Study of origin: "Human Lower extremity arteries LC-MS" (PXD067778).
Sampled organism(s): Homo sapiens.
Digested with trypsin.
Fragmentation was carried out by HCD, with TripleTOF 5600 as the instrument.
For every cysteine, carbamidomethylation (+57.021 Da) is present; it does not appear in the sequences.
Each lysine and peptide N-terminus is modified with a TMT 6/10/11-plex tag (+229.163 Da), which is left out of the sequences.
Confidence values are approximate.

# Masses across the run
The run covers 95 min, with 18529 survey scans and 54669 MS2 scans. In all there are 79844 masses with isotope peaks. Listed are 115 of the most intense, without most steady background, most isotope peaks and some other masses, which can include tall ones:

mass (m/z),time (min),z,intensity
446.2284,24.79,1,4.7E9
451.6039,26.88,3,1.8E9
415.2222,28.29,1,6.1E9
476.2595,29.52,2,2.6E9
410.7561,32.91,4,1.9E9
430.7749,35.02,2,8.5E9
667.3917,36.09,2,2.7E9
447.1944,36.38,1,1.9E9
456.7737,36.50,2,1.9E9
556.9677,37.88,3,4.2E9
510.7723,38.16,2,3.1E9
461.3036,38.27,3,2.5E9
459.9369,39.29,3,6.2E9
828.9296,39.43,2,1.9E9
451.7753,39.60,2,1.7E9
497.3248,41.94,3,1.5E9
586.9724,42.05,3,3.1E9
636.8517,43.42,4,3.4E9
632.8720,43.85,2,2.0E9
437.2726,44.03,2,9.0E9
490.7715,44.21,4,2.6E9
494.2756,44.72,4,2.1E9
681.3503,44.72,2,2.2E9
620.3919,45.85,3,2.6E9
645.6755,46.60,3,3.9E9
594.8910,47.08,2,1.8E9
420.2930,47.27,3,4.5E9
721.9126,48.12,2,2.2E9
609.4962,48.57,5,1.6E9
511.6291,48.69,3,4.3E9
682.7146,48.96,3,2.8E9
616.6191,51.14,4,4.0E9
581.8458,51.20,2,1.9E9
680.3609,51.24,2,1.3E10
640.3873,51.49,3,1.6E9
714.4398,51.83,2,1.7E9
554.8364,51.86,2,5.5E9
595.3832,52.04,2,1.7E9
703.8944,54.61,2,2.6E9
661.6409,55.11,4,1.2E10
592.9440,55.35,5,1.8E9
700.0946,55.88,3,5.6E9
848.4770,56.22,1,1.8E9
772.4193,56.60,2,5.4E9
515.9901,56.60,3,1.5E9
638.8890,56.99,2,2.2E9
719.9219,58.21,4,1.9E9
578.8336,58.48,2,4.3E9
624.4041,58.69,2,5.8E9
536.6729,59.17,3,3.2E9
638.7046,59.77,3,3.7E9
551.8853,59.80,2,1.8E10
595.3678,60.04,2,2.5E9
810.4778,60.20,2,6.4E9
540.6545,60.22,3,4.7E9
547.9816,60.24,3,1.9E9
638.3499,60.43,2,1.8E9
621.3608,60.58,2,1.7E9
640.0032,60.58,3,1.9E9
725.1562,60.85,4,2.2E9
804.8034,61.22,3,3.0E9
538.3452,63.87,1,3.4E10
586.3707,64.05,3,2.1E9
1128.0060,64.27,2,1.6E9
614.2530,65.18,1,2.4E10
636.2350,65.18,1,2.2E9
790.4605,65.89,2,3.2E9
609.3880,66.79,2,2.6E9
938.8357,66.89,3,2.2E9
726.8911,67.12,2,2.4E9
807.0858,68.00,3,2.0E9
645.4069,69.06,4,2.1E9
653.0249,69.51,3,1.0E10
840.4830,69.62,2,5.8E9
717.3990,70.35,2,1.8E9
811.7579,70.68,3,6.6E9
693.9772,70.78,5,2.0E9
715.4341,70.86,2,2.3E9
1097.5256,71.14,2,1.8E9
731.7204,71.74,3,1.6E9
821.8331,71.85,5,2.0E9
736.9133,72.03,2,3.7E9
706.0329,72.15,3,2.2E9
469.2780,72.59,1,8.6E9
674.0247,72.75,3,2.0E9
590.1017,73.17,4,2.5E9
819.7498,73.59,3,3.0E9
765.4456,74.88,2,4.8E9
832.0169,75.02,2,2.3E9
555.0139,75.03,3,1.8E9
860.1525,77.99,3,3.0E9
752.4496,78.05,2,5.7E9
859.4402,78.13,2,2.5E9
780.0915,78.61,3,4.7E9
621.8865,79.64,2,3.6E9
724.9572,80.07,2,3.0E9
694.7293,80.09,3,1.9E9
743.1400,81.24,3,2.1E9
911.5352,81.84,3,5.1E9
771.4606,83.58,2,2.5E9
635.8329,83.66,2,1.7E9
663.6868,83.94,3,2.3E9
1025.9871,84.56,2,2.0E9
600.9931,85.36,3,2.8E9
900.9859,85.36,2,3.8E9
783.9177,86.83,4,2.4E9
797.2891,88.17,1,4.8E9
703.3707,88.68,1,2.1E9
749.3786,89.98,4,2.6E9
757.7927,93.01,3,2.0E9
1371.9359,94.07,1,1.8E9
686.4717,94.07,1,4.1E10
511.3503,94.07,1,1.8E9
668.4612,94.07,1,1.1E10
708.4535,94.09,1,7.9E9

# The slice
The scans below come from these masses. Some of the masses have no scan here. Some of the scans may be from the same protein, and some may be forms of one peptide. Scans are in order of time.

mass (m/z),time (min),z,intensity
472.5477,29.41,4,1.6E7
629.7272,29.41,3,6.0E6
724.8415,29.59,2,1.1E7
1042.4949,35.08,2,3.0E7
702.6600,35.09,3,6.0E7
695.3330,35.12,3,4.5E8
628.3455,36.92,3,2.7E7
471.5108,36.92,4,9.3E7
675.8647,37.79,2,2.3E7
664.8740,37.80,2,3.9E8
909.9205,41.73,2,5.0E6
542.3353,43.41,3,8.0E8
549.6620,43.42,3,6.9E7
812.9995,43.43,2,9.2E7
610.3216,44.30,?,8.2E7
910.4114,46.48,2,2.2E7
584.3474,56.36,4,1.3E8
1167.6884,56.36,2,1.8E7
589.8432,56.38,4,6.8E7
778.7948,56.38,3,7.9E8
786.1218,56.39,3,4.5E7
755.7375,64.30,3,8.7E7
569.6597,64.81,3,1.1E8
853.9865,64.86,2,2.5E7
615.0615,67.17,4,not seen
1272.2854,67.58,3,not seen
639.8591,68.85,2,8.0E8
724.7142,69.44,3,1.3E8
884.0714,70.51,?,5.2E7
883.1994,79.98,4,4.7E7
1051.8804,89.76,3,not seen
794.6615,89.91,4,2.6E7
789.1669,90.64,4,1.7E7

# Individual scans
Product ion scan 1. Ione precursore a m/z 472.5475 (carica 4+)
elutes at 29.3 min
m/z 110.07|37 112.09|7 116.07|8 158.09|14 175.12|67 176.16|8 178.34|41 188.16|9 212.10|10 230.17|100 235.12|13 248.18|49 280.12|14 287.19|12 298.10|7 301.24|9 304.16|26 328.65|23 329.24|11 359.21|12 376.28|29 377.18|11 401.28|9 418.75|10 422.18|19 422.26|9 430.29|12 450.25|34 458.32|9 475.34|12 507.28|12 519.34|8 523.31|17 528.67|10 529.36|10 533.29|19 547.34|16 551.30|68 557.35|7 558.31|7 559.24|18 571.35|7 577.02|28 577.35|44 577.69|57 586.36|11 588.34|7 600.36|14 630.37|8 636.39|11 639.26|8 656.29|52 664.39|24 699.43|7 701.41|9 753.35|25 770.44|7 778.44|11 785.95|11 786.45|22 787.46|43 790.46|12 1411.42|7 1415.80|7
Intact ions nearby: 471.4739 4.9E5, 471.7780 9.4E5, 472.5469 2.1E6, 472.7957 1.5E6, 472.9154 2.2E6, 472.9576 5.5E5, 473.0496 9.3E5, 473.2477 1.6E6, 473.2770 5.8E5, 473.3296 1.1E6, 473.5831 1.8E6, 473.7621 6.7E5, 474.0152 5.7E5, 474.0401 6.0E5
Labelled peaks: 175.12 = y1 +R; 304.16 = y2 +E; 329.24 = b1 +V; 430.29 = b2 +T; 529.36 = b3 +V; 528.67 = b9^3+; 158.09 = y1-NH3; 301.24 = a1; 112.09 = immonium R-NH3; 230.17 = tag ion
Candidate: VTVKGPKGEER
Probability correct: 90%
Probably mixed in: GYTLPPHCSR [z=3] - 422.18 = y3; 450.25 = b2; 551.30 = b3; 559.24 = y4; 656.29 = y5; 664.39 = b4; 753.35 = y6

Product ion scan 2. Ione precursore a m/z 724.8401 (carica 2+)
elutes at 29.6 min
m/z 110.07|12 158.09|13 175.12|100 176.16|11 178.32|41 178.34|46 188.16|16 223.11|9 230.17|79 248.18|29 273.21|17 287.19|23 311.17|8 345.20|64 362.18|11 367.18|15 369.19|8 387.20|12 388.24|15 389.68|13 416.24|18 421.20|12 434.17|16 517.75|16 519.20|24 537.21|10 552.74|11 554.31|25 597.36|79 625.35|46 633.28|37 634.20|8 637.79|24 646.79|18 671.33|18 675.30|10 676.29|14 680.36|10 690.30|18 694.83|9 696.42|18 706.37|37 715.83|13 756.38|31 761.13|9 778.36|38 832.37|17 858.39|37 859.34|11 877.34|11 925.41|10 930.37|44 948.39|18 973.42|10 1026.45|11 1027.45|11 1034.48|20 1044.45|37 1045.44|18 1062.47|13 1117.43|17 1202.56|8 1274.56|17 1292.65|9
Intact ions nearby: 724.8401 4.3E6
Labelled peaks: 175.12 = y1 +R; 387.20 = y3 +PD; 671.33 = y5 +FH; 552.74 = y9^2+; 345.20 = b1 +D; 416.24 = b2 +A; 778.36 = b5 +PQD[Cation:Na]; 1062.47 = b7 +FH; 1274.56 = b9 +PD; 637.79 = b9^2+; 158.09 = y1-NH3; 369.19 = y3-H2O; 388.24 = a2; 1034.48 = a7; 715.83 = p-H2O^2+; 434.17 = internal APQD[Cation:Na]; 519.20 = internal D[Cation:Na]FHP; 110.07 = immonium H; 230.17 = tag ion
Candidate: DAPQDFHPDR and a sodium ion in place of a proton (+21.982 Da), position not fixed by the fragments
Probability correct: 90%

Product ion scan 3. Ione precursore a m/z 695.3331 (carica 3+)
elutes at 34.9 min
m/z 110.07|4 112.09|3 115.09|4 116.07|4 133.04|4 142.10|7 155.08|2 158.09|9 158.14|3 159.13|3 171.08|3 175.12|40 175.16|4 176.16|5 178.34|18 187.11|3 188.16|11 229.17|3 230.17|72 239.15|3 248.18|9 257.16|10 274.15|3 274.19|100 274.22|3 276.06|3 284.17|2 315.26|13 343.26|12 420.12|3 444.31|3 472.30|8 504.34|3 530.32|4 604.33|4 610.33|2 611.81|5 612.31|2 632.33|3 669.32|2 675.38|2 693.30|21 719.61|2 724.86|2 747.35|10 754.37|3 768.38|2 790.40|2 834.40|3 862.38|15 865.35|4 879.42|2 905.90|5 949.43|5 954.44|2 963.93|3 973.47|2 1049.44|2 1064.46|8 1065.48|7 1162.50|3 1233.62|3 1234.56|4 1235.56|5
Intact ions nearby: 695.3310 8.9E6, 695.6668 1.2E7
Labelled peaks: 175.12 = y1 +R; 274.19 = y2 +V; 693.30 = y6; 865.35 = y8 +GD; 611.81 = y9^2+ +K; 669.32 = y10^2+ +D; 343.26 = b1 +I; 472.30 = b2 +E; 632.33 = b3 +C; 747.35 = b4 +D; 862.38 = b5 +D; 610.33 = b6^2+ +K; 724.86 = b9^2+ +GDG; 768.38 = b10^2+ +S; 905.90 = b12^2+ +CD; 158.09 = y1-NH3; 257.16 = y2-NH3; 315.26 = a1; 444.31 = a2; 604.33 = a3; 276.06 = internal CD; 420.12 = internal DGSC; 530.32 = internal DKG; 112.09 = immonium R-NH3; 133.04 = immonium C(cam); 230.17 = tag ion
Candidate: IECDDKGDGSCDVR
Probability correct: 99%

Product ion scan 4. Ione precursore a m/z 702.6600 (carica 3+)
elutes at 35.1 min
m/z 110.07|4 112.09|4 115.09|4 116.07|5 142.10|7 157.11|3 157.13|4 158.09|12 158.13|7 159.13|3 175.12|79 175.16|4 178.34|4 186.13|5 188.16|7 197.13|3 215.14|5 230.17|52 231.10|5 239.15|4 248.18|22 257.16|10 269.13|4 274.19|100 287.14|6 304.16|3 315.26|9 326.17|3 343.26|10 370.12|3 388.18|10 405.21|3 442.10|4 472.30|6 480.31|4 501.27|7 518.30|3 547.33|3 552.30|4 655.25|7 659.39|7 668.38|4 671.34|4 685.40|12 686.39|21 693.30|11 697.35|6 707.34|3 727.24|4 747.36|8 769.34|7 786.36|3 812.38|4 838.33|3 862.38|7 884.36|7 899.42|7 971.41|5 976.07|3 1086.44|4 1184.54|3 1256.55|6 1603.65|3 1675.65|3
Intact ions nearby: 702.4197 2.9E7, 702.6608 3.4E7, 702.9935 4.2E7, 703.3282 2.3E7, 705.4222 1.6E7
Against scan 3, the neutral mass is about 21.98 Da heavier. Recurring here: scan 3's b1, b2, b4, b5, y1, y2 and y6.
Labelled peaks: 175.12 = y1 +R; 274.19 = y2 +V; 693.30 = y6; 343.26 = b1 +I; 472.30 = b2 +E; 747.36 = b4 +CD; 862.38 = b5 +D; 707.34 = b8^2+ +KGD[Cation:Na]; 157.11 = y1-H2O; 158.09 = y1-NH3; 257.16 = y2-NH3; 315.26 = a1; 442.10 = internal D[Cation:Na]GSC; 552.30 = internal KGD[Cation:Na]; 112.09 = immonium R-NH3; 230.17 = tag ion
Candidate: IECDDKGDGSCDVR + a sodium ion in place of a proton (+21.982 Da) (site open)
Probability correct: 90%

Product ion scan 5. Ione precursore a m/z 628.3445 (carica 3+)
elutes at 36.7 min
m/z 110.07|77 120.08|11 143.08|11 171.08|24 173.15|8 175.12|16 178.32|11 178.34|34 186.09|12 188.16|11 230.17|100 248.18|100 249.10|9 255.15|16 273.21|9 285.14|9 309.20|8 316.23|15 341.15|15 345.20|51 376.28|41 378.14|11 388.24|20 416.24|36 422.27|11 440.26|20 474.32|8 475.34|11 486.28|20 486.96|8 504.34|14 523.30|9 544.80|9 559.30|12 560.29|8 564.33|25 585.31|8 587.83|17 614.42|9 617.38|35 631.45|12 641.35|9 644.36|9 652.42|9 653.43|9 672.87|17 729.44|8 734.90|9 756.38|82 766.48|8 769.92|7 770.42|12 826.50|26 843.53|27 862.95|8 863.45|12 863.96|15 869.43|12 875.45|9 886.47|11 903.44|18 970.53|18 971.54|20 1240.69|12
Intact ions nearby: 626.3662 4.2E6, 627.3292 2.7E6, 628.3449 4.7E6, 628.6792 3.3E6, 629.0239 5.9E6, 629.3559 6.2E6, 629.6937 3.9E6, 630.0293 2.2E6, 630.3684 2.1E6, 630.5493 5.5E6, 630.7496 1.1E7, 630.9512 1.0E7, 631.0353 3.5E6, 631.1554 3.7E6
Compared with scan 2, the neutral mass is about 434.35 Da heavier. The peaks in common include that scan's b1 and b2. Moved by the same mass, divided by the ion's charge: that scan's y9^2+ to 769.92 (y11^2+ here).
Labelled peaks: 376.28 = y1 +K; 475.34 = y2 +V; 631.45 = y3 +R; 316.23 = y3^2+; 843.53 = y5 +PD; 422.27 = y5^2+; 564.33 = y7^2+ +FH; 769.92 = y11^2+; 345.20 = b1 +D; 416.24 = b2 +A; 641.35 = b4 +PQ; 756.38 = b5 +D; 903.44 = b6 +F; 614.42 = y3-NH3; 729.44 = y4-NH3; 826.50 = y5-NH3; 388.24 = a2; 875.45 = a6; 341.15 = internal PQD; 110.07 = immonium H; 120.08 = immonium F; 230.17 = tag ion
Candidate: DAPQDFHPDRVK
Probability correct: 99%

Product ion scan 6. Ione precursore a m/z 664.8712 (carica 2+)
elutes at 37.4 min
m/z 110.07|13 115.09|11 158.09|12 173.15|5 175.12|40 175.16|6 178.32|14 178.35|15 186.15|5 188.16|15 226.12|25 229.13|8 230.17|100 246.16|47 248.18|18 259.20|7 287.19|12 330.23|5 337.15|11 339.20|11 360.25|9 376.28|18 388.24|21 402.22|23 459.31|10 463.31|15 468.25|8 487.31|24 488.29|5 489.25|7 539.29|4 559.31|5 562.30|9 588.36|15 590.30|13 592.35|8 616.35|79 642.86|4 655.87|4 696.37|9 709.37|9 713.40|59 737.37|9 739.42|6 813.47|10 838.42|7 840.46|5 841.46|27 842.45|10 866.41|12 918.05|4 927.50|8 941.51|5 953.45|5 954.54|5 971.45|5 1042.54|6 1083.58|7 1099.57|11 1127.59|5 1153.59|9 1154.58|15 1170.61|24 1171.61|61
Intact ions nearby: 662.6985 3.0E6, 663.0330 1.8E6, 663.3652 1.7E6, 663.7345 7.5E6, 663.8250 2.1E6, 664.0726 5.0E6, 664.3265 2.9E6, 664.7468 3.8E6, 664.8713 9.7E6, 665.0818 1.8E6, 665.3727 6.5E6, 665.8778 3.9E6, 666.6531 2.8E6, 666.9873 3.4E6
Labelled peaks: 175.12 = y1 +R; 246.16 = y2 +A; 488.29 = y4 +LE; 842.45 = y7 +EPQ; 941.51 = y8 +V; 1042.54 = y9 +T; 287.19 = b1 +G; 388.24 = b2 +T; 487.31 = b3 +V; 616.35 = b4 +E; 713.40 = b5 +P; 841.46 = b6 +Q; 954.54 = b7 +L; 1083.58 = b8 +E; 158.09 = y1-NH3; 229.13 = y2-NH3; 696.37 = y6-NH3; 259.20 = a1; 360.25 = a2; 459.31 = a3; 588.36 = a4; 813.47 = a6; 655.87 = p-H2O^2+; 226.12 = internal PQ; 339.20 = internal PQL; 468.25 = internal EPQL; 539.29 = internal PQLEA; 230.17 = tag ion
Candidate: GTVEPQLEAR
Probability correct: 99%

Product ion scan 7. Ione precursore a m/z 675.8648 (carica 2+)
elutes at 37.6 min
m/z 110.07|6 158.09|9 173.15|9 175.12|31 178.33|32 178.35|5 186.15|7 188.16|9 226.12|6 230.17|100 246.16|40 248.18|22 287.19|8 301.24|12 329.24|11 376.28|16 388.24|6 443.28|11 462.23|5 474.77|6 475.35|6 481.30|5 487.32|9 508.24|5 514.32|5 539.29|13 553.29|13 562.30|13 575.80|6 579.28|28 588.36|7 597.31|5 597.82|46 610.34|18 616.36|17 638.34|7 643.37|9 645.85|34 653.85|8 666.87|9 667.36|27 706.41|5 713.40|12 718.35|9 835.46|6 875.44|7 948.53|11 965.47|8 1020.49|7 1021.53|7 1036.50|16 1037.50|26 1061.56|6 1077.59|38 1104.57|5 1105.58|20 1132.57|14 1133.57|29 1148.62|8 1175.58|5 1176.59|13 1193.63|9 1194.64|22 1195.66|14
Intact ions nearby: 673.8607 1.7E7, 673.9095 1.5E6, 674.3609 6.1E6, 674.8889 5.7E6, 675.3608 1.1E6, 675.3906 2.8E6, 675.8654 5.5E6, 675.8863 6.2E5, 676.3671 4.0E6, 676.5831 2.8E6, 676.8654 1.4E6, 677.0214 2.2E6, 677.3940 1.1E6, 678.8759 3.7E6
Compared with scan 6, the neutral mass is about 21.99 Da heavier. The peaks in common include scan 6's b1, b2, b3, y1 and y2. Shifted by that mass: that scan's b4 to 638.34, b8 to 1105.58.
Labelled peaks: 175.12 = y1 +R; 246.16 = y2 +A; 713.40 = y6; 287.19 = b1 +G; 388.24 = b2 +T; 487.32 = b3 +V; 638.34 = b4 +E[Cation:Na]; 1105.58 = b8; 1176.59 = b9 +A; 158.09 = y1-NH3; 610.34 = a4; 1077.59 = a8; 1148.62 = a9; 666.87 = p-H2O^2+; 667.36 = p-NH3^2+; 230.17 = tag ion
Candidate: GTVEPQLEAR, carrying a sodium ion in place of a proton (+21.982 Da) at an undetermined site
Probability correct: 90%

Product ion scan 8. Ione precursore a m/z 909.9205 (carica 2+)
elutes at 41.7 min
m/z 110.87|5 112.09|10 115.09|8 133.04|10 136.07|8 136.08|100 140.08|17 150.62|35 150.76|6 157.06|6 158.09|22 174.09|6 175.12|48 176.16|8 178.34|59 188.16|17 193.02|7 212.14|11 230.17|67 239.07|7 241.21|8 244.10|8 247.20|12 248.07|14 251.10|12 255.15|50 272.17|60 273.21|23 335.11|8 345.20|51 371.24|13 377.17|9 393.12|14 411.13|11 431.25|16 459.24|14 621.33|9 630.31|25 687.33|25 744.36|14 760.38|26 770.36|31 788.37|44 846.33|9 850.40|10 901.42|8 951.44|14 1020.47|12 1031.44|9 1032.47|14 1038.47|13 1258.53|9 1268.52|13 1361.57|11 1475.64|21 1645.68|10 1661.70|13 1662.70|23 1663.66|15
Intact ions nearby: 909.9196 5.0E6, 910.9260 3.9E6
Labelled peaks: 175.12 = y1 +R; 272.17 = y2 +P; 371.24 = y3 +V; 345.20 = b1 +D; 459.24 = b2 +N; 630.31 = b4 +GN; 687.33 = b5 +G; 788.37 = b6 +T; 951.44 = b7 +Y; 1038.47 = b8 +S; 158.09 = y1-NH3; 255.15 = y2-NH3; 850.40 = y7-H2O; 770.36 = b6-H2O; 431.25 = a2; 760.38 = a6; 248.07 = internal SC; 251.10 = internal YS; 393.12 = internal YSC-H2O; 411.13 = internal YSC; 112.09 = immonium R-NH3; 133.04 = immonium C(cam); 136.08 = immonium Y; 230.17 = tag ion
Candidate: DNGNGTYSCSYVPR
Probability correct: 99%

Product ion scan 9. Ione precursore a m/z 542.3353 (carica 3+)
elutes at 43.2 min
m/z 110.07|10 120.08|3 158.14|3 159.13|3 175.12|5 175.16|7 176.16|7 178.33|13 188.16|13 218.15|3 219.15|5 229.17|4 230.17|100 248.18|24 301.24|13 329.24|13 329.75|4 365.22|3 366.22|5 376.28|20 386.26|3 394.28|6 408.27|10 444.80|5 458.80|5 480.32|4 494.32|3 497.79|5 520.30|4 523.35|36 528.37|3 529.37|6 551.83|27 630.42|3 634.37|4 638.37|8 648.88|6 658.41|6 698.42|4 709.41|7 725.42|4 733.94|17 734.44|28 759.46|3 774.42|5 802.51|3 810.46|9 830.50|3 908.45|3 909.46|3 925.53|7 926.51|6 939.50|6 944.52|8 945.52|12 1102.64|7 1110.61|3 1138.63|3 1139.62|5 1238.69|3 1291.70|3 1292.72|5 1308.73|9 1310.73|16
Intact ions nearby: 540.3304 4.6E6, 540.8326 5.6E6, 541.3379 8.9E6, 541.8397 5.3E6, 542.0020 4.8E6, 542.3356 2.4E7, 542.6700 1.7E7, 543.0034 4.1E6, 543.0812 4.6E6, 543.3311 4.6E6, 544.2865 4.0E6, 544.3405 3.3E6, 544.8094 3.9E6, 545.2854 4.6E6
Labelled peaks: 376.28 = y1 +K; 523.35 = y2 +F; 638.37 = y3 +D; 709.41 = y4 +A; 810.46 = y5 +T; 939.50 = y6 +E; 648.88 = y7^2+ +K; 329.24 = b1 +V; 408.27 = b3^2+ +KE; 458.80 = b4^2+ +T; 494.32 = b5^2+ +A; 551.83 = b6^2+ +D; 301.24 = a1; 120.08 = immonium F; 230.17 = tag ion
Candidate: VKETADFK
Probability correct: 99%

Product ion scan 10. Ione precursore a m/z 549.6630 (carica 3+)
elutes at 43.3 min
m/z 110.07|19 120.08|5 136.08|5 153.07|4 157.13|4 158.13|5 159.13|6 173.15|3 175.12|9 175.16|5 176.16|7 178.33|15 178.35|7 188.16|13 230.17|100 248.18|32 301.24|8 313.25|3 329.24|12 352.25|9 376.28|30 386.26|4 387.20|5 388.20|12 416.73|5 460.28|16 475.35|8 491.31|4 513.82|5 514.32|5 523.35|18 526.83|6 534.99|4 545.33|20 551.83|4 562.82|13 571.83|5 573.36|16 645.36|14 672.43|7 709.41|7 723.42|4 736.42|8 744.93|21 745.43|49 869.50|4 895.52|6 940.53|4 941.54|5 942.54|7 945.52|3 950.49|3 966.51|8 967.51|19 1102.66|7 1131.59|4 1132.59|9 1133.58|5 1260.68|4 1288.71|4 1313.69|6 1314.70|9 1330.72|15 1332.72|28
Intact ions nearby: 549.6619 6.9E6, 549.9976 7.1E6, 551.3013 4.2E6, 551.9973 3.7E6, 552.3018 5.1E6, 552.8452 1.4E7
Labelled peaks: 376.28 = y1 +K; 523.35 = y2 +F; 709.41 = y4 +AD; 329.24 = b1 +V; 562.82 = b6^2+; 301.24 = a1; 120.08 = immonium F; 230.17 = tag ion
Candidate: VKETADFK with a sodium ion in place of a proton (+21.982 Da) (unlocalised)
Probability correct: 40%

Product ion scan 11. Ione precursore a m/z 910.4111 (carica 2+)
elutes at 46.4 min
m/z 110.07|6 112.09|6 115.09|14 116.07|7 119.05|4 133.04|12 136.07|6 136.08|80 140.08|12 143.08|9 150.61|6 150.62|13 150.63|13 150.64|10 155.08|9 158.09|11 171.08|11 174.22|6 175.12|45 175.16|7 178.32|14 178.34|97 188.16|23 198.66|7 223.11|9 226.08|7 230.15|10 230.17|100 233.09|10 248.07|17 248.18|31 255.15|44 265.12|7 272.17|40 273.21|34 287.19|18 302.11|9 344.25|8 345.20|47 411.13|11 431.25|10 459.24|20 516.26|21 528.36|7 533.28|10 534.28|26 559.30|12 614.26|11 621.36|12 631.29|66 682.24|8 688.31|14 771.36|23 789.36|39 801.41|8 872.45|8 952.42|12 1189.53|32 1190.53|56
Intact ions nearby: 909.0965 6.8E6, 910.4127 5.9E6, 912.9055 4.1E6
Relative to scan 8, this peptide measures about 0.98 Da heavier. Recurring here: scan 8's b1, b2, y1 and y2. Shifted by that mass: scan 8's b4 to 631.29, b5 to 688.31, b6 to 789.36, b7 to 952.42.
Labelled peaks: 175.12 = y1 +R; 272.17 = y2 +P; 1189.53 = y10; 345.20 = b1 +D; 459.24 = b2 +N; 516.26 = b3 +G; 631.29 = b4 +N[Deamidated]; 688.31 = b5 +G; 789.36 = b6 +T; 952.42 = b7 +Y; 158.09 = y1-NH3; 255.15 = y2-NH3; 614.26 = b4-NH3; 771.36 = b6-H2O; 431.25 = a2; 248.07 = internal SC; 265.12 = internal TY; 411.13 = internal YSC; 112.09 = immonium R-NH3; 133.04 = immonium C(cam); 136.08 = immonium Y; 230.17 = tag ion
Candidate: DNGN[Deamidated]GTYSCSYVPR
Probability correct: 99%

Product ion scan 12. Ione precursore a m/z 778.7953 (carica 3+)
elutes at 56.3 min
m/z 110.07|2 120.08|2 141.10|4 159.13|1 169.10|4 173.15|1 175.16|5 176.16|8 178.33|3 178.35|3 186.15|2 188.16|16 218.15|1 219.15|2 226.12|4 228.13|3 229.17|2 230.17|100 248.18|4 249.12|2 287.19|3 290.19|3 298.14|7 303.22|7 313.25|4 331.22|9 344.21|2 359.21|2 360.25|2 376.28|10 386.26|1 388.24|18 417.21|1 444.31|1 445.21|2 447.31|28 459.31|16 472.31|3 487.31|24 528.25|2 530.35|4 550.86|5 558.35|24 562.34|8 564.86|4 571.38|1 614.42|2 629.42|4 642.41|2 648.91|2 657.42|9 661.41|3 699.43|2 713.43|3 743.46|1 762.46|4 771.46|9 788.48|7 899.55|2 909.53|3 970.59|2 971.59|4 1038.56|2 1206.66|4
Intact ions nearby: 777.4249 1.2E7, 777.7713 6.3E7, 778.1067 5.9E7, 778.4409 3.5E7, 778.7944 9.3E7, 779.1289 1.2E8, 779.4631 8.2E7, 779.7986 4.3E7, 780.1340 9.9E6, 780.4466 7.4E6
Labelled peaks: 376.28 = y1 +K; 447.31 = y2 +A; 562.34 = y3 +D; 661.41 = y4 +V; 762.46 = y5 +T; 909.53 = y6 +F; 1038.56 = y7 +E; 1206.66 = y9 +PA; 331.22 = b1 +T; 388.24 = b2 +G; 487.31 = b3 +V; 558.35 = b4 +A; 657.42 = b5 +V; 771.46 = b6 +N; 564.86 = b7^2+ +K; 648.91 = b9^2+ +PA; 713.43 = b10^2+ +E; 303.22 = a1; 360.25 = a2; 459.31 = a3; 530.35 = a4; 629.42 = a5; 743.46 = a6; 141.10 = internal PA-CO; 169.10 = internal PA; 228.13 = internal GVA; 249.12 = internal FT; 298.14 = internal PAE; 444.31 = internal NK-CO; 445.21 = internal PAEF; 472.31 = internal NK; 571.38 = internal VNK; 642.41 = internal AVNK; 120.08 = immonium F; 230.17 = tag ion
Candidate: TGVAVNKPAEFTVDAK
Probability correct: 99%

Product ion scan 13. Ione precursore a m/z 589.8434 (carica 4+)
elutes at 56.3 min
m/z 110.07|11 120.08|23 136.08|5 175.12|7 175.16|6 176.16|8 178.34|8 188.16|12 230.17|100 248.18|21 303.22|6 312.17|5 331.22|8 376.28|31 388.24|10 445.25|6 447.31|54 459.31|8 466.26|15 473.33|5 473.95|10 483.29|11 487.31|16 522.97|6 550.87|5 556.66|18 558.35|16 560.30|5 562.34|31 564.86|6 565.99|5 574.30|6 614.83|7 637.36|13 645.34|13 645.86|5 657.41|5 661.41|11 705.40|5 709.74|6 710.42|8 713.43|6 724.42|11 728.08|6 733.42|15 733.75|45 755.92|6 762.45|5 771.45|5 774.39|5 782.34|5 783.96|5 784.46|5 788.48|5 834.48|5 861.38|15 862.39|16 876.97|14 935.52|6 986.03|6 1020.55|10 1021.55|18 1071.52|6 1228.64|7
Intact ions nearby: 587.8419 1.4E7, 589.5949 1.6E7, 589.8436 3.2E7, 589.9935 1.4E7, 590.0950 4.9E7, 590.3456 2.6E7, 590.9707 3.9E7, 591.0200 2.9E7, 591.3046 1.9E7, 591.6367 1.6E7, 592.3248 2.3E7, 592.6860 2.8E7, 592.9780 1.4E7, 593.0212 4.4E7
Relative to scan 12, the neutral mass is about 21.98 Da heavier. Shared peaks include that scan's b5, b6, b7^2+, y1, y2, y3, y4 and y5. Moved by the same mass, divided by the ion's charge: scan 12's b10^2+ to 724.42, y9 to 1228.64.
Labelled peaks: 376.28 = y1 +K; 447.31 = y2 +A; 562.34 = y3 +D; 661.41 = y4 +V; 762.45 = y5 +T; 1228.64 = y9; 614.83 = y9^2+; 331.22 = b1 +T; 388.24 = b2 +G; 487.31 = b3 +V; 558.35 = b4 +A; 657.41 = b5 +V; 771.45 = b6 +N; 564.86 = b7^2+ +K; 724.42 = b10^2+ +PAE[Cation:Na]; 784.46 = y10-H2O^2+; 303.22 = a1; 459.31 = a3; 120.08 = immonium F; 230.17 = tag ion
Candidate: TGVAVNKPAEFTVDAK + a sodium ion in place of a proton (+21.982 Da) (site open)
Probability correct: 90%

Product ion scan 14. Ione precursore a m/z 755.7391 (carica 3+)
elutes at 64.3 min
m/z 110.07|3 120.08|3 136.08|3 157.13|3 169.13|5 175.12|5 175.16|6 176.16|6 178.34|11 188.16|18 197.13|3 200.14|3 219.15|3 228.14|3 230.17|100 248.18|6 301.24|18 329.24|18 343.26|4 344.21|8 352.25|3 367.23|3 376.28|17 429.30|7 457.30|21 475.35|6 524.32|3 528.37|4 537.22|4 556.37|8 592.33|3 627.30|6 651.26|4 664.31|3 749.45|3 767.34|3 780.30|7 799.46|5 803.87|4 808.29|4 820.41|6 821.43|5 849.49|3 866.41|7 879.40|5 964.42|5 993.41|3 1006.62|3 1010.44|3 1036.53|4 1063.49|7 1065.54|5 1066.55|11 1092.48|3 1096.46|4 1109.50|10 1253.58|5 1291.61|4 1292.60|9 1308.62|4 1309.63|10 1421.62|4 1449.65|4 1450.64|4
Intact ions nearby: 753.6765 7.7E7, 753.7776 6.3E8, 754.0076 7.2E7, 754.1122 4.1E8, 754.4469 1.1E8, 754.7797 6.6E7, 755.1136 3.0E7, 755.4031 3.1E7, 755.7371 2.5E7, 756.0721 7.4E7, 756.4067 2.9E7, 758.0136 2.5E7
Labelled peaks: 376.28 = y1 +K; 475.35 = y2 +V; 1006.62 = y7; 329.24 = b1 +V; 457.30 = b2 +Q; 556.37 = b3 +V; 799.46 = b5 +QD; 301.24 = a1; 429.30 = a2; 528.37 = a3; 230.17 = tag ion
Candidate: VQVQDNEGCPVEALVK plus a sodium ion in place of a proton (+21.982 Da), site not determined
Probability correct: 40%

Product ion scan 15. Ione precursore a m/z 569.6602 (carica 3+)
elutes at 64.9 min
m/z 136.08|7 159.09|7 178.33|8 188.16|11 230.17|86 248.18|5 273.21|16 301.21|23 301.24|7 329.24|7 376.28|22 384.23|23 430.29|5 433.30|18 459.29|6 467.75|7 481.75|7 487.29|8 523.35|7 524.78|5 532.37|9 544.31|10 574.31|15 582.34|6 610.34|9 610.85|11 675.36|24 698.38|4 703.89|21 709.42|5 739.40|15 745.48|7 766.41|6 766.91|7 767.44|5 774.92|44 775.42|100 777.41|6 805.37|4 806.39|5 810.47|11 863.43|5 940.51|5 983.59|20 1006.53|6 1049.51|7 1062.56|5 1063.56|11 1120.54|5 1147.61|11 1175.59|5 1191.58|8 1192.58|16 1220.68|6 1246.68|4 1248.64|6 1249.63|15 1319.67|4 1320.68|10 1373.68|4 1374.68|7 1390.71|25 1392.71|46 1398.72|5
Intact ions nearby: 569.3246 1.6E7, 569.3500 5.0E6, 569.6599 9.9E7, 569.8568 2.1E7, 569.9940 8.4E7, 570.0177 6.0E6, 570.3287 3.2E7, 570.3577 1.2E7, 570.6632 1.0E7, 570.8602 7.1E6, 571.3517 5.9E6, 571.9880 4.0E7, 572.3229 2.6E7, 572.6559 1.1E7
Labelled peaks: 376.28 = y1 +K; 433.30 = y2 +G; 532.37 = y3 +V; 745.48 = y6 +GGV; 582.34 = y10^2+; 1220.68 = y11 +G; 610.85 = y11^2+; 703.89 = y12^2+ +W; 301.21 = b1 +A; 487.29 = b2 +W; 544.31 = b3 +G; 698.38 = b5 +PG; 273.21 = a1; 459.29 = a2; 159.09 = immonium W; 230.17 = tag ion
Candidate: AWGPGLEGGVVGK and a sodium ion in place of a proton (+21.982 Da), position not fixed by the fragments
Probability correct: 90%

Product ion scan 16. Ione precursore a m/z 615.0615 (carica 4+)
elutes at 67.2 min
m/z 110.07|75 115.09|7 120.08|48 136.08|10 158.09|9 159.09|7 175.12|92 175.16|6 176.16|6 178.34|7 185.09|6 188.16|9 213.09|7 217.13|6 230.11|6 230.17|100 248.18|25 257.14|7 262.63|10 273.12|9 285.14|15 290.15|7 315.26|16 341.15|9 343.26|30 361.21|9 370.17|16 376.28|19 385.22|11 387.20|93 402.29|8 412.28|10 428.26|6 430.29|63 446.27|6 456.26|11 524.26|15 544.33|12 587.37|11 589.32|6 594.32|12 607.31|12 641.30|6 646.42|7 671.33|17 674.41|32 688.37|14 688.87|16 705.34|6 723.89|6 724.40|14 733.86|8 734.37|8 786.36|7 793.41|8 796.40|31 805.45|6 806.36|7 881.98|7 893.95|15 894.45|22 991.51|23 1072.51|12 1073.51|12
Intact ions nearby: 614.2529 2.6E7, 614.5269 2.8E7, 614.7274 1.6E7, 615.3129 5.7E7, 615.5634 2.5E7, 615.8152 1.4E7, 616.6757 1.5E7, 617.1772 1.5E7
Against scan 2, the neutral mass is about 1008.55 Da heavier. Recurring here: that scan's y1, y3 and y5.
Labelled peaks: 175.12 = y1 +R; 290.15 = y2 +D; 387.20 = y3 +P; 524.26 = y4 +H; 262.63 = y4^2+; 671.33 = y5 +F; 786.36 = y6 +D; 733.86 = y12^2+; 343.26 = b1 +L; 430.29 = b2 +S; 674.41 = b4 +PF; 805.45 = b5 +M; 991.51 = b7 +AD; 688.37 = b10^2+ +IRD; 723.89 = b11^2+ +A; 893.95 = b14^2+ +PQD; 158.09 = y1-NH3; 273.12 = y2-NH3; 370.17 = y3-NH3; 412.28 = b2-H2O; 315.26 = a1; 402.29 = a2; 646.42 = a4; 185.09 = internal SP; 213.09 = internal PD; 257.14 = internal FH-CO; 285.14 = internal FH; 341.15 = internal PQD; 385.22 = internal DIR; 456.26 = internal ADIR; 110.07 = immonium H; 120.08 = immonium F; 230.17 = tag ion; 688.87 = b10^2+ isotope; 734.37 = y12^2+ isotope; 894.45 = b14^2+ isotope
Candidate: LSPFMADIRDAPQDFHPDR
Probability correct: 99%

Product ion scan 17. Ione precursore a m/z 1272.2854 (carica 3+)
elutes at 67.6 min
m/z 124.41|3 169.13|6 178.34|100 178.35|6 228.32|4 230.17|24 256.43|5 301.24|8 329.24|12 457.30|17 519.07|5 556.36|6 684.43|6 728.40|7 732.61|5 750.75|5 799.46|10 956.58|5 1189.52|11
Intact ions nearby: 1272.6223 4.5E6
Labelled peaks: 1189.52 = y10; 329.24 = b1 +V; 457.30 = b2 +Q; 556.36 = b3 +V; 684.43 = b4 +Q; 799.46 = b5 +D; 301.24 = a1; 230.17 = tag ion
Candidate: VQVQDNEGCPVEALVKDNGN[Deamidated]GTYSCSYVPR
Probability correct: 40%
Other possibilities: VQVQDNEGCPVEALVKDN[Deamidated]GNGTYSCSYVPR (prob. 15%)

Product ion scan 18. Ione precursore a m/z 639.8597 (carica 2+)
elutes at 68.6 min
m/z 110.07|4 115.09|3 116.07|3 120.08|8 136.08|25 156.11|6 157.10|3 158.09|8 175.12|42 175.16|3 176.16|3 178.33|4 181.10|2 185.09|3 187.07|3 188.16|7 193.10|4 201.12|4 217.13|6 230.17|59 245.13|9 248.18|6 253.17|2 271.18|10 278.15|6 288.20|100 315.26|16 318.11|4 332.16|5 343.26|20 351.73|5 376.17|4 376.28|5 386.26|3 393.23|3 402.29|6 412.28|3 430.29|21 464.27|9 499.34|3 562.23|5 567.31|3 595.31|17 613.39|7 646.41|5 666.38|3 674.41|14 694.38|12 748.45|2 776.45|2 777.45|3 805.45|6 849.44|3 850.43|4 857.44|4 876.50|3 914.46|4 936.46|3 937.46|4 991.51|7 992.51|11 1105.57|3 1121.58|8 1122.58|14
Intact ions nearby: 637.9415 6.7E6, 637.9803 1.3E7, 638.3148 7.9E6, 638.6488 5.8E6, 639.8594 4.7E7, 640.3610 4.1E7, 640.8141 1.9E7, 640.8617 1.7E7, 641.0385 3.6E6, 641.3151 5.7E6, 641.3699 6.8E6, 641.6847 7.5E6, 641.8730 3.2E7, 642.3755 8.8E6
Against scan 16, this peptide measures about 1178.51 Da lighter. Recurring here: that scan's b1, b2, b4, b5, b7 and y1.
Labelled peaks: 175.12 = y1 +R; 288.20 = y2 +I; 849.44 = y7; 936.46 = y8 +S; 343.26 = b1 +L; 430.29 = b2 +S; 674.41 = b4 +PF; 805.45 = b5 +M; 876.50 = b6 +A; 991.51 = b7 +D; 158.09 = y1-NH3; 271.18 = y2-NH3; 412.28 = b2-H2O; 315.26 = a1; 402.29 = a2; 499.34 = a3; 646.41 = a4; 777.45 = a5; 157.10 = internal SP-CO; 185.09 = internal SP; 187.07 = internal AD; 217.13 = internal PF-CO; 245.13 = internal PF; 318.11 = internal MAD; 332.16 = internal SPF; 376.17 = internal PFM; 562.23 = internal PFMAD; 120.08 = immonium F; 230.17 = tag ion
Candidate: LSPFMADIR
Probability correct: 99%

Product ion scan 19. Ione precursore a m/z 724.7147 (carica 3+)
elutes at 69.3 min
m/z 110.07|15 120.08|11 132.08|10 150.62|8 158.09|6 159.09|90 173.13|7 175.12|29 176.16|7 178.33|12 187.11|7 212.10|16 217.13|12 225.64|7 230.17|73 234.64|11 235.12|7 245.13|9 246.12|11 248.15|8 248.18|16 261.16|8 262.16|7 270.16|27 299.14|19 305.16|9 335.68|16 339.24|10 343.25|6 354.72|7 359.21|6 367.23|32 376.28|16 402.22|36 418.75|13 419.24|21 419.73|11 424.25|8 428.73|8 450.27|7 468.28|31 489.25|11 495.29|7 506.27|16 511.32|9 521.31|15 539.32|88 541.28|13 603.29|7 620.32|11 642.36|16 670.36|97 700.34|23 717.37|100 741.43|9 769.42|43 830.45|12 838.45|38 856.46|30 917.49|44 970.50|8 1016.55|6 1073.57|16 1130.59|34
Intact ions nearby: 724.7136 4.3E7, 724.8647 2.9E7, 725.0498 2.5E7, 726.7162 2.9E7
Labelled peaks: 175.12 = y1 +R; 419.24 = y3 +PF; 506.27 = y4 +S; 620.32 = y5 +N; 717.37 = y6 +P; 830.45 = y7 +I; 917.49 = y8 +S; 1016.55 = y9 +V; 1073.57 = y10 +G; 1130.59 = y11 +G; 367.23 = b1 +H; 468.28 = b2 +T; 234.64 = b2^2+; 539.32 = b3 +A; 270.16 = b3^2+; 670.36 = b4 +M; 335.68 = b4^2+; 769.42 = b5 +V; 856.46 = b6 +S; 428.73 = b6^2+; 158.09 = y1-NH3; 305.16 = y2-NH3; 402.22 = y3-NH3; 489.25 = y4-NH3; 245.13 = y4-NH3^2+; 603.29 = y5-NH3; 700.34 = y6-NH3; 450.27 = b2-H2O; 225.64 = b2-H2O^2+; 521.31 = b3-H2O; 261.16 = b3-H2O^2+; 838.45 = b6-H2O; 419.73 = b6-H2O^2+; 541.28 = b8-H2O^2+; 339.24 = a1; 511.32 = a3; 642.36 = a4; 741.43 = a5; 187.11 = internal VS; 212.10 = internal PN; 299.14 = internal PNS; 110.07 = immonium H; 120.08 = immonium F; 159.09 = immonium W; 230.17 = tag ion
Candidate: HTAMVSWGGVSIPNSPFR
Probability correct: 99%

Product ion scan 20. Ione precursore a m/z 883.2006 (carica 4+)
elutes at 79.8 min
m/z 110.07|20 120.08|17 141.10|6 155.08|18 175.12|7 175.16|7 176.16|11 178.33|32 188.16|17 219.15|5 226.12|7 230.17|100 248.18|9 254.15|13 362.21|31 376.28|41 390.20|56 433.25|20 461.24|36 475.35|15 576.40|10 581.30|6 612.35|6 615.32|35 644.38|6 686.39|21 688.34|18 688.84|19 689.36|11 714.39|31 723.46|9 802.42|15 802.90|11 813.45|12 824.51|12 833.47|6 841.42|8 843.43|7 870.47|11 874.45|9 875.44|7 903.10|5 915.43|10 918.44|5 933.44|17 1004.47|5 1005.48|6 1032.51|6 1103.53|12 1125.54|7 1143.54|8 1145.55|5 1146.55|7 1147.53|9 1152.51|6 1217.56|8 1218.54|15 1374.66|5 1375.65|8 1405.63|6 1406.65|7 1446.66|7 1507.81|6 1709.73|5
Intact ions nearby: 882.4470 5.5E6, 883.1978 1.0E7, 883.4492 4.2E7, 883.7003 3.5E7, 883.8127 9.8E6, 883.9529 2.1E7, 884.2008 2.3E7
Labelled peaks: 376.28 = y1 +K; 475.35 = y2 +V; 576.40 = y3 +T; 723.46 = y4 +F; 824.51 = y5 +T; 390.20 = b1 +C; 461.24 = b2 +A; 615.32 = b4 +PG; 714.39 = b5 +V; 813.45 = b6 +V; 870.47 = b7 +G; 1375.65 = b12; 362.21 = a1; 433.25 = a2; 686.39 = a5; 226.12 = internal APG; 254.15 = internal PGV; 120.08 = immonium F; 230.17 = tag ion
Candidate: CAPGVVGPAEADIDFDIIRNDNDTFTVK plus a sodium ion in place of a proton (+21.982 Da), site not determined
Probability correct: 40%

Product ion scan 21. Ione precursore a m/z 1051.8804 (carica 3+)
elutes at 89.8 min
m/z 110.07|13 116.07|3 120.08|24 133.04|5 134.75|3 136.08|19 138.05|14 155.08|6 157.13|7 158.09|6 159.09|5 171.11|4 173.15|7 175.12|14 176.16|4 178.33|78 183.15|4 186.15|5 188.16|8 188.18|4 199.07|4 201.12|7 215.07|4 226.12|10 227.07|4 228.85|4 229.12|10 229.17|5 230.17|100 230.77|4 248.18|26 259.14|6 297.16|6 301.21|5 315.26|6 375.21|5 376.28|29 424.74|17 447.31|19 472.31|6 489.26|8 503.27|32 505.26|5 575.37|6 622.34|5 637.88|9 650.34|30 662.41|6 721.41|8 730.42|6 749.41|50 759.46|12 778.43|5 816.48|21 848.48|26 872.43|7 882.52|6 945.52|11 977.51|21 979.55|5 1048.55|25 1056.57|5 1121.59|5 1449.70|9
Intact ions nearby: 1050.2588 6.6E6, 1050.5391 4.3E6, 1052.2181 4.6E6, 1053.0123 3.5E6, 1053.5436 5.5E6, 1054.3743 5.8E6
Labelled peaks: 376.28 = y1 +K; 447.31 = y2 +A; 575.37 = y3 +Q; 662.41 = y4 +S; 759.46 = y5 +P; 816.48 = y6 +G; 945.52 = y7 +E; 503.27 = b3 +SAD; 650.34 = b4 +F; 749.41 = b5 +V; 848.48 = b6 +V; 977.51 = b7 +E; 1048.55 = b8 +A; 622.34 = a4; 721.41 = a5; 120.08 = immonium F; 230.17 = tag ion
Candidate: SADFVVEAIGDDVGTLGFSVEGPSQAK
Probability correct: 90%

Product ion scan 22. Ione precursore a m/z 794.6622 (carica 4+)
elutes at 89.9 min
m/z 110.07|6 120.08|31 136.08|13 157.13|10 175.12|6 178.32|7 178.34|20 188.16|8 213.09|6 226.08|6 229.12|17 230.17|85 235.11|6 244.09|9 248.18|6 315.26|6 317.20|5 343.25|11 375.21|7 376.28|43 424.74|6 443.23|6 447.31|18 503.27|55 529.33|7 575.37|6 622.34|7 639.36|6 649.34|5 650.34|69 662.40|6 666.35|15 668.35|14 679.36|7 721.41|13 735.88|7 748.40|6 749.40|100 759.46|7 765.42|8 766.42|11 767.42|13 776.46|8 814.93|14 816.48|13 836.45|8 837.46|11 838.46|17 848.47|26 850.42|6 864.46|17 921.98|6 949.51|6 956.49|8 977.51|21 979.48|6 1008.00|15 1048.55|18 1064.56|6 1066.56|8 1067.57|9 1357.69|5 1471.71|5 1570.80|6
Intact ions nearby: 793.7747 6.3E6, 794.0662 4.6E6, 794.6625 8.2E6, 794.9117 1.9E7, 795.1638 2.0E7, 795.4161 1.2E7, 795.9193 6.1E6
Compared with scan 21, the neutral mass is about 22.00 Da heavier. The peaks in common include scan 21's b7, b8, y1, y2, y3, y4, y5 and y6.
Labelled peaks: 376.28 = y1 +K; 447.31 = y2 +A; 575.37 = y3 +Q; 662.40 = y4 +S; 759.46 = y5 +P; 816.48 = y6 +G; 1066.56 = y8 +VE[Cation:Na]; 1357.69 = y11 +GFS; 679.36 = y11^2+; 814.93 = y14^2+ +GTL; 864.46 = y15^2+ +V; 921.98 = y16^2+ +D; 979.48 = y17^2+ +D; 1008.00 = y18^2+ +G; 317.20 = b1 +S; 503.27 = b3 +AD; 650.34 = b4 +F; 749.40 = b5 +V; 848.47 = b6 +V; 977.51 = b7 +E; 1048.55 = b8 +A; 949.51 = y7-H2O; 622.34 = a4; 721.41 = a5; 229.12 = internal VE; 235.11 = internal FS; 120.08 = immonium F; 230.17 = tag ion; 1067.57 = y8 isotope
Candidate: SADFVVEAIGDDVGTLGFSVEGPSQAK, carrying a sodium ion in place of a proton (+21.982 Da) at an undetermined site
Probability correct: 90%

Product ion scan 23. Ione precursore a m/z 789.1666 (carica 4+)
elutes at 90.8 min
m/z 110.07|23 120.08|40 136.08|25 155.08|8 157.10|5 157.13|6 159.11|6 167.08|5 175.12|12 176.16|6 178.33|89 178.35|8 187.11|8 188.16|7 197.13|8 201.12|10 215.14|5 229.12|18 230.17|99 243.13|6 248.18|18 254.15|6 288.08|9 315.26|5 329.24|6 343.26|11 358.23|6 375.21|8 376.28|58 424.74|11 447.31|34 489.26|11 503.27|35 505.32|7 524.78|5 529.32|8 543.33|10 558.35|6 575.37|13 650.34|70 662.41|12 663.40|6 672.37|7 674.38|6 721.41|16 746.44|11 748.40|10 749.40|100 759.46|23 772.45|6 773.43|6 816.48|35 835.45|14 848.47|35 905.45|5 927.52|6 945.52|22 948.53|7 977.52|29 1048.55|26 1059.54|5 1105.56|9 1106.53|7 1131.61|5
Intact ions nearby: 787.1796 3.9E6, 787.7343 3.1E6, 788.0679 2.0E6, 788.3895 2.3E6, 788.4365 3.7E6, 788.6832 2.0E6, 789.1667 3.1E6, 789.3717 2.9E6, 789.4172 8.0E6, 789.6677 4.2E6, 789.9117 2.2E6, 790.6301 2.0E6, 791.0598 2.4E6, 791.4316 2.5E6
Same neutral mass as scan 21, at another charge. Recurring here: scan 21's b8, y1, y2, y3, y4, y5, y6 and y7.
Labelled peaks: 376.28 = y1 +K; 447.31 = y2 +A; 575.37 = y3 +Q; 662.41 = y4 +S; 759.46 = y5 +P; 816.48 = y6 +G; 945.52 = y7 +E; 1131.61 = y9 +SV; 503.27 = b3 +SAD; 650.34 = b4 +F; 749.40 = b5 +V; 848.47 = b6 +V; 977.52 = b7 +E; 1048.55 = b8 +A; 558.35 = y3-NH3; 927.52 = y7-H2O; 721.41 = a5; 155.08 = internal GP; 157.10 = internal VG; 159.11 = internal SV-CO; 187.11 = internal SV; 197.13 = internal TL-H2O; 201.12 = internal VE-CO; 215.14 = internal TL; 229.12 = internal VE; 288.08 = internal GDD; 120.08 = immonium F; 230.17 = tag ion
Candidate: SADFVVEAIGDDVGTLGFSVEGPSQAK
Probability correct: 99%

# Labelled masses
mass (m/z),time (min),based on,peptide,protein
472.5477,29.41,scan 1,VTVKGPKGEER,FLNA
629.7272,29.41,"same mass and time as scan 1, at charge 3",VTVKGPKGEER,FLNA
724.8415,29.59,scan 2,DAPQDFHPDR + a sodium ion in place of a proton (+21.982 Da) (site open),FLNA
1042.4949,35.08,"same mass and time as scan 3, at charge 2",IECDDKGDGSCDVR,FLNA (or a close relative)
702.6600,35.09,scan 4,IECDDKGDGSCDVR with a sodium ion in place of a proton (+21.982 Da); the site is not settled,FLNA (or a close relative)
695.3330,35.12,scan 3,IECDDKGDGSCDVR,FLNA (or a close relative)
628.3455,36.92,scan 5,DAPQDFHPDRVK,FLNA
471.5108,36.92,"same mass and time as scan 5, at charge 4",DAPQDFHPDRVK,FLNA
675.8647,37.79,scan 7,GTVEPQLEAR + a sodium ion in place of a proton (+21.982 Da) (site open),FLNA
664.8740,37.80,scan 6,GTVEPQLEAR,FLNA
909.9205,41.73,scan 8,DNGNGTYSCSYVPR,FLNA
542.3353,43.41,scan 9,VKETADFK,FLNA
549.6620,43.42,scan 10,"VKETADFK and a sodium ion in place of a proton (+21.982 Da), position not fixed by the fragments (only a guess)","FLNA, if the peptide is right"
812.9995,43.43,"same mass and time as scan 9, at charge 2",VKETADFK,FLNA
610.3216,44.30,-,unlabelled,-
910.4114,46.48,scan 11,DNGN[Deamidated]GTYSCSYVPR,FLNA
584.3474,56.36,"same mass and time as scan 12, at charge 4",TGVAVNKPAEFTVDAK,FLNA
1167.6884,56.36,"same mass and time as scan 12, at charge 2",TGVAVNKPAEFTVDAK,FLNA
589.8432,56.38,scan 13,"TGVAVNKPAEFTVDAK plus a sodium ion in place of a proton (+21.982 Da), site not determined",FLNA
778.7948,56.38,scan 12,TGVAVNKPAEFTVDAK,FLNA
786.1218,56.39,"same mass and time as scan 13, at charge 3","TGVAVNKPAEFTVDAK and a sodium ion in place of a proton (+21.982 Da), position not fixed by the fragments",FLNA
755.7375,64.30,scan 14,"VQVQDNEGCPVEALVK and a sodium ion in place of a proton (+21.982 Da), position not fixed by the fragments (only a guess)","FLNA, if the peptide is right"
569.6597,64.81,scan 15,AWGPGLEGGVVGK with a sodium ion in place of a proton (+21.982 Da); the site is not settled,FLNA
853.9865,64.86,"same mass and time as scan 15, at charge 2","AWGPGLEGGVVGK, carrying a sodium ion in place of a proton (+21.982 Da) at an undetermined site",FLNA
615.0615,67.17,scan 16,LSPFMADIRDAPQDFHPDR,FLNA
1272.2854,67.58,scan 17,VQVQDNEGCPVEALVKDNGN[Deamidated]GTYSCSYVPR (only a guess),"FLNA, if the peptide is right"
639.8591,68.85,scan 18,LSPFMADIR,FLNA
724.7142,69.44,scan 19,HTAMVSWGGVSIPNSPFR,FLNA
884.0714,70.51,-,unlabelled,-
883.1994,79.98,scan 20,CAPGVVGPAEADIDFDIIRNDNDTFTVK with a sodium ion in place of a proton (+21.982 Da) (unlocalised) (only a guess),"FLNA, if the peptide is right"
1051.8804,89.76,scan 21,SADFVVEAIGDDVGTLGFSVEGPSQAK,FLNA
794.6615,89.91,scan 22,SADFVVEAIGDDVGTLGFSVEGPSQAK + a sodium ion in place of a proton (+21.982 Da) (site open),FLNA
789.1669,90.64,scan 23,SADFVVEAIGDDVGTLGFSVEGPSQAK,FLNA

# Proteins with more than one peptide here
- Scans 1, 2, 3, 4, 5, 6, 7, 8, 9, 11, 12, 13, 15, 16, 18, 19, 21, 22 and 23: 13 peptides of Filamin-A (FLNA, P21333). These scans cover residues 428-437, 497-504, 517-527, 581-634, 656-676, 685-700, 725-738 and 743-760 of its 2647 residues. 1 of the peptides could also come from a close relative. Scans 10, 14, 17 and 20 may belong here too.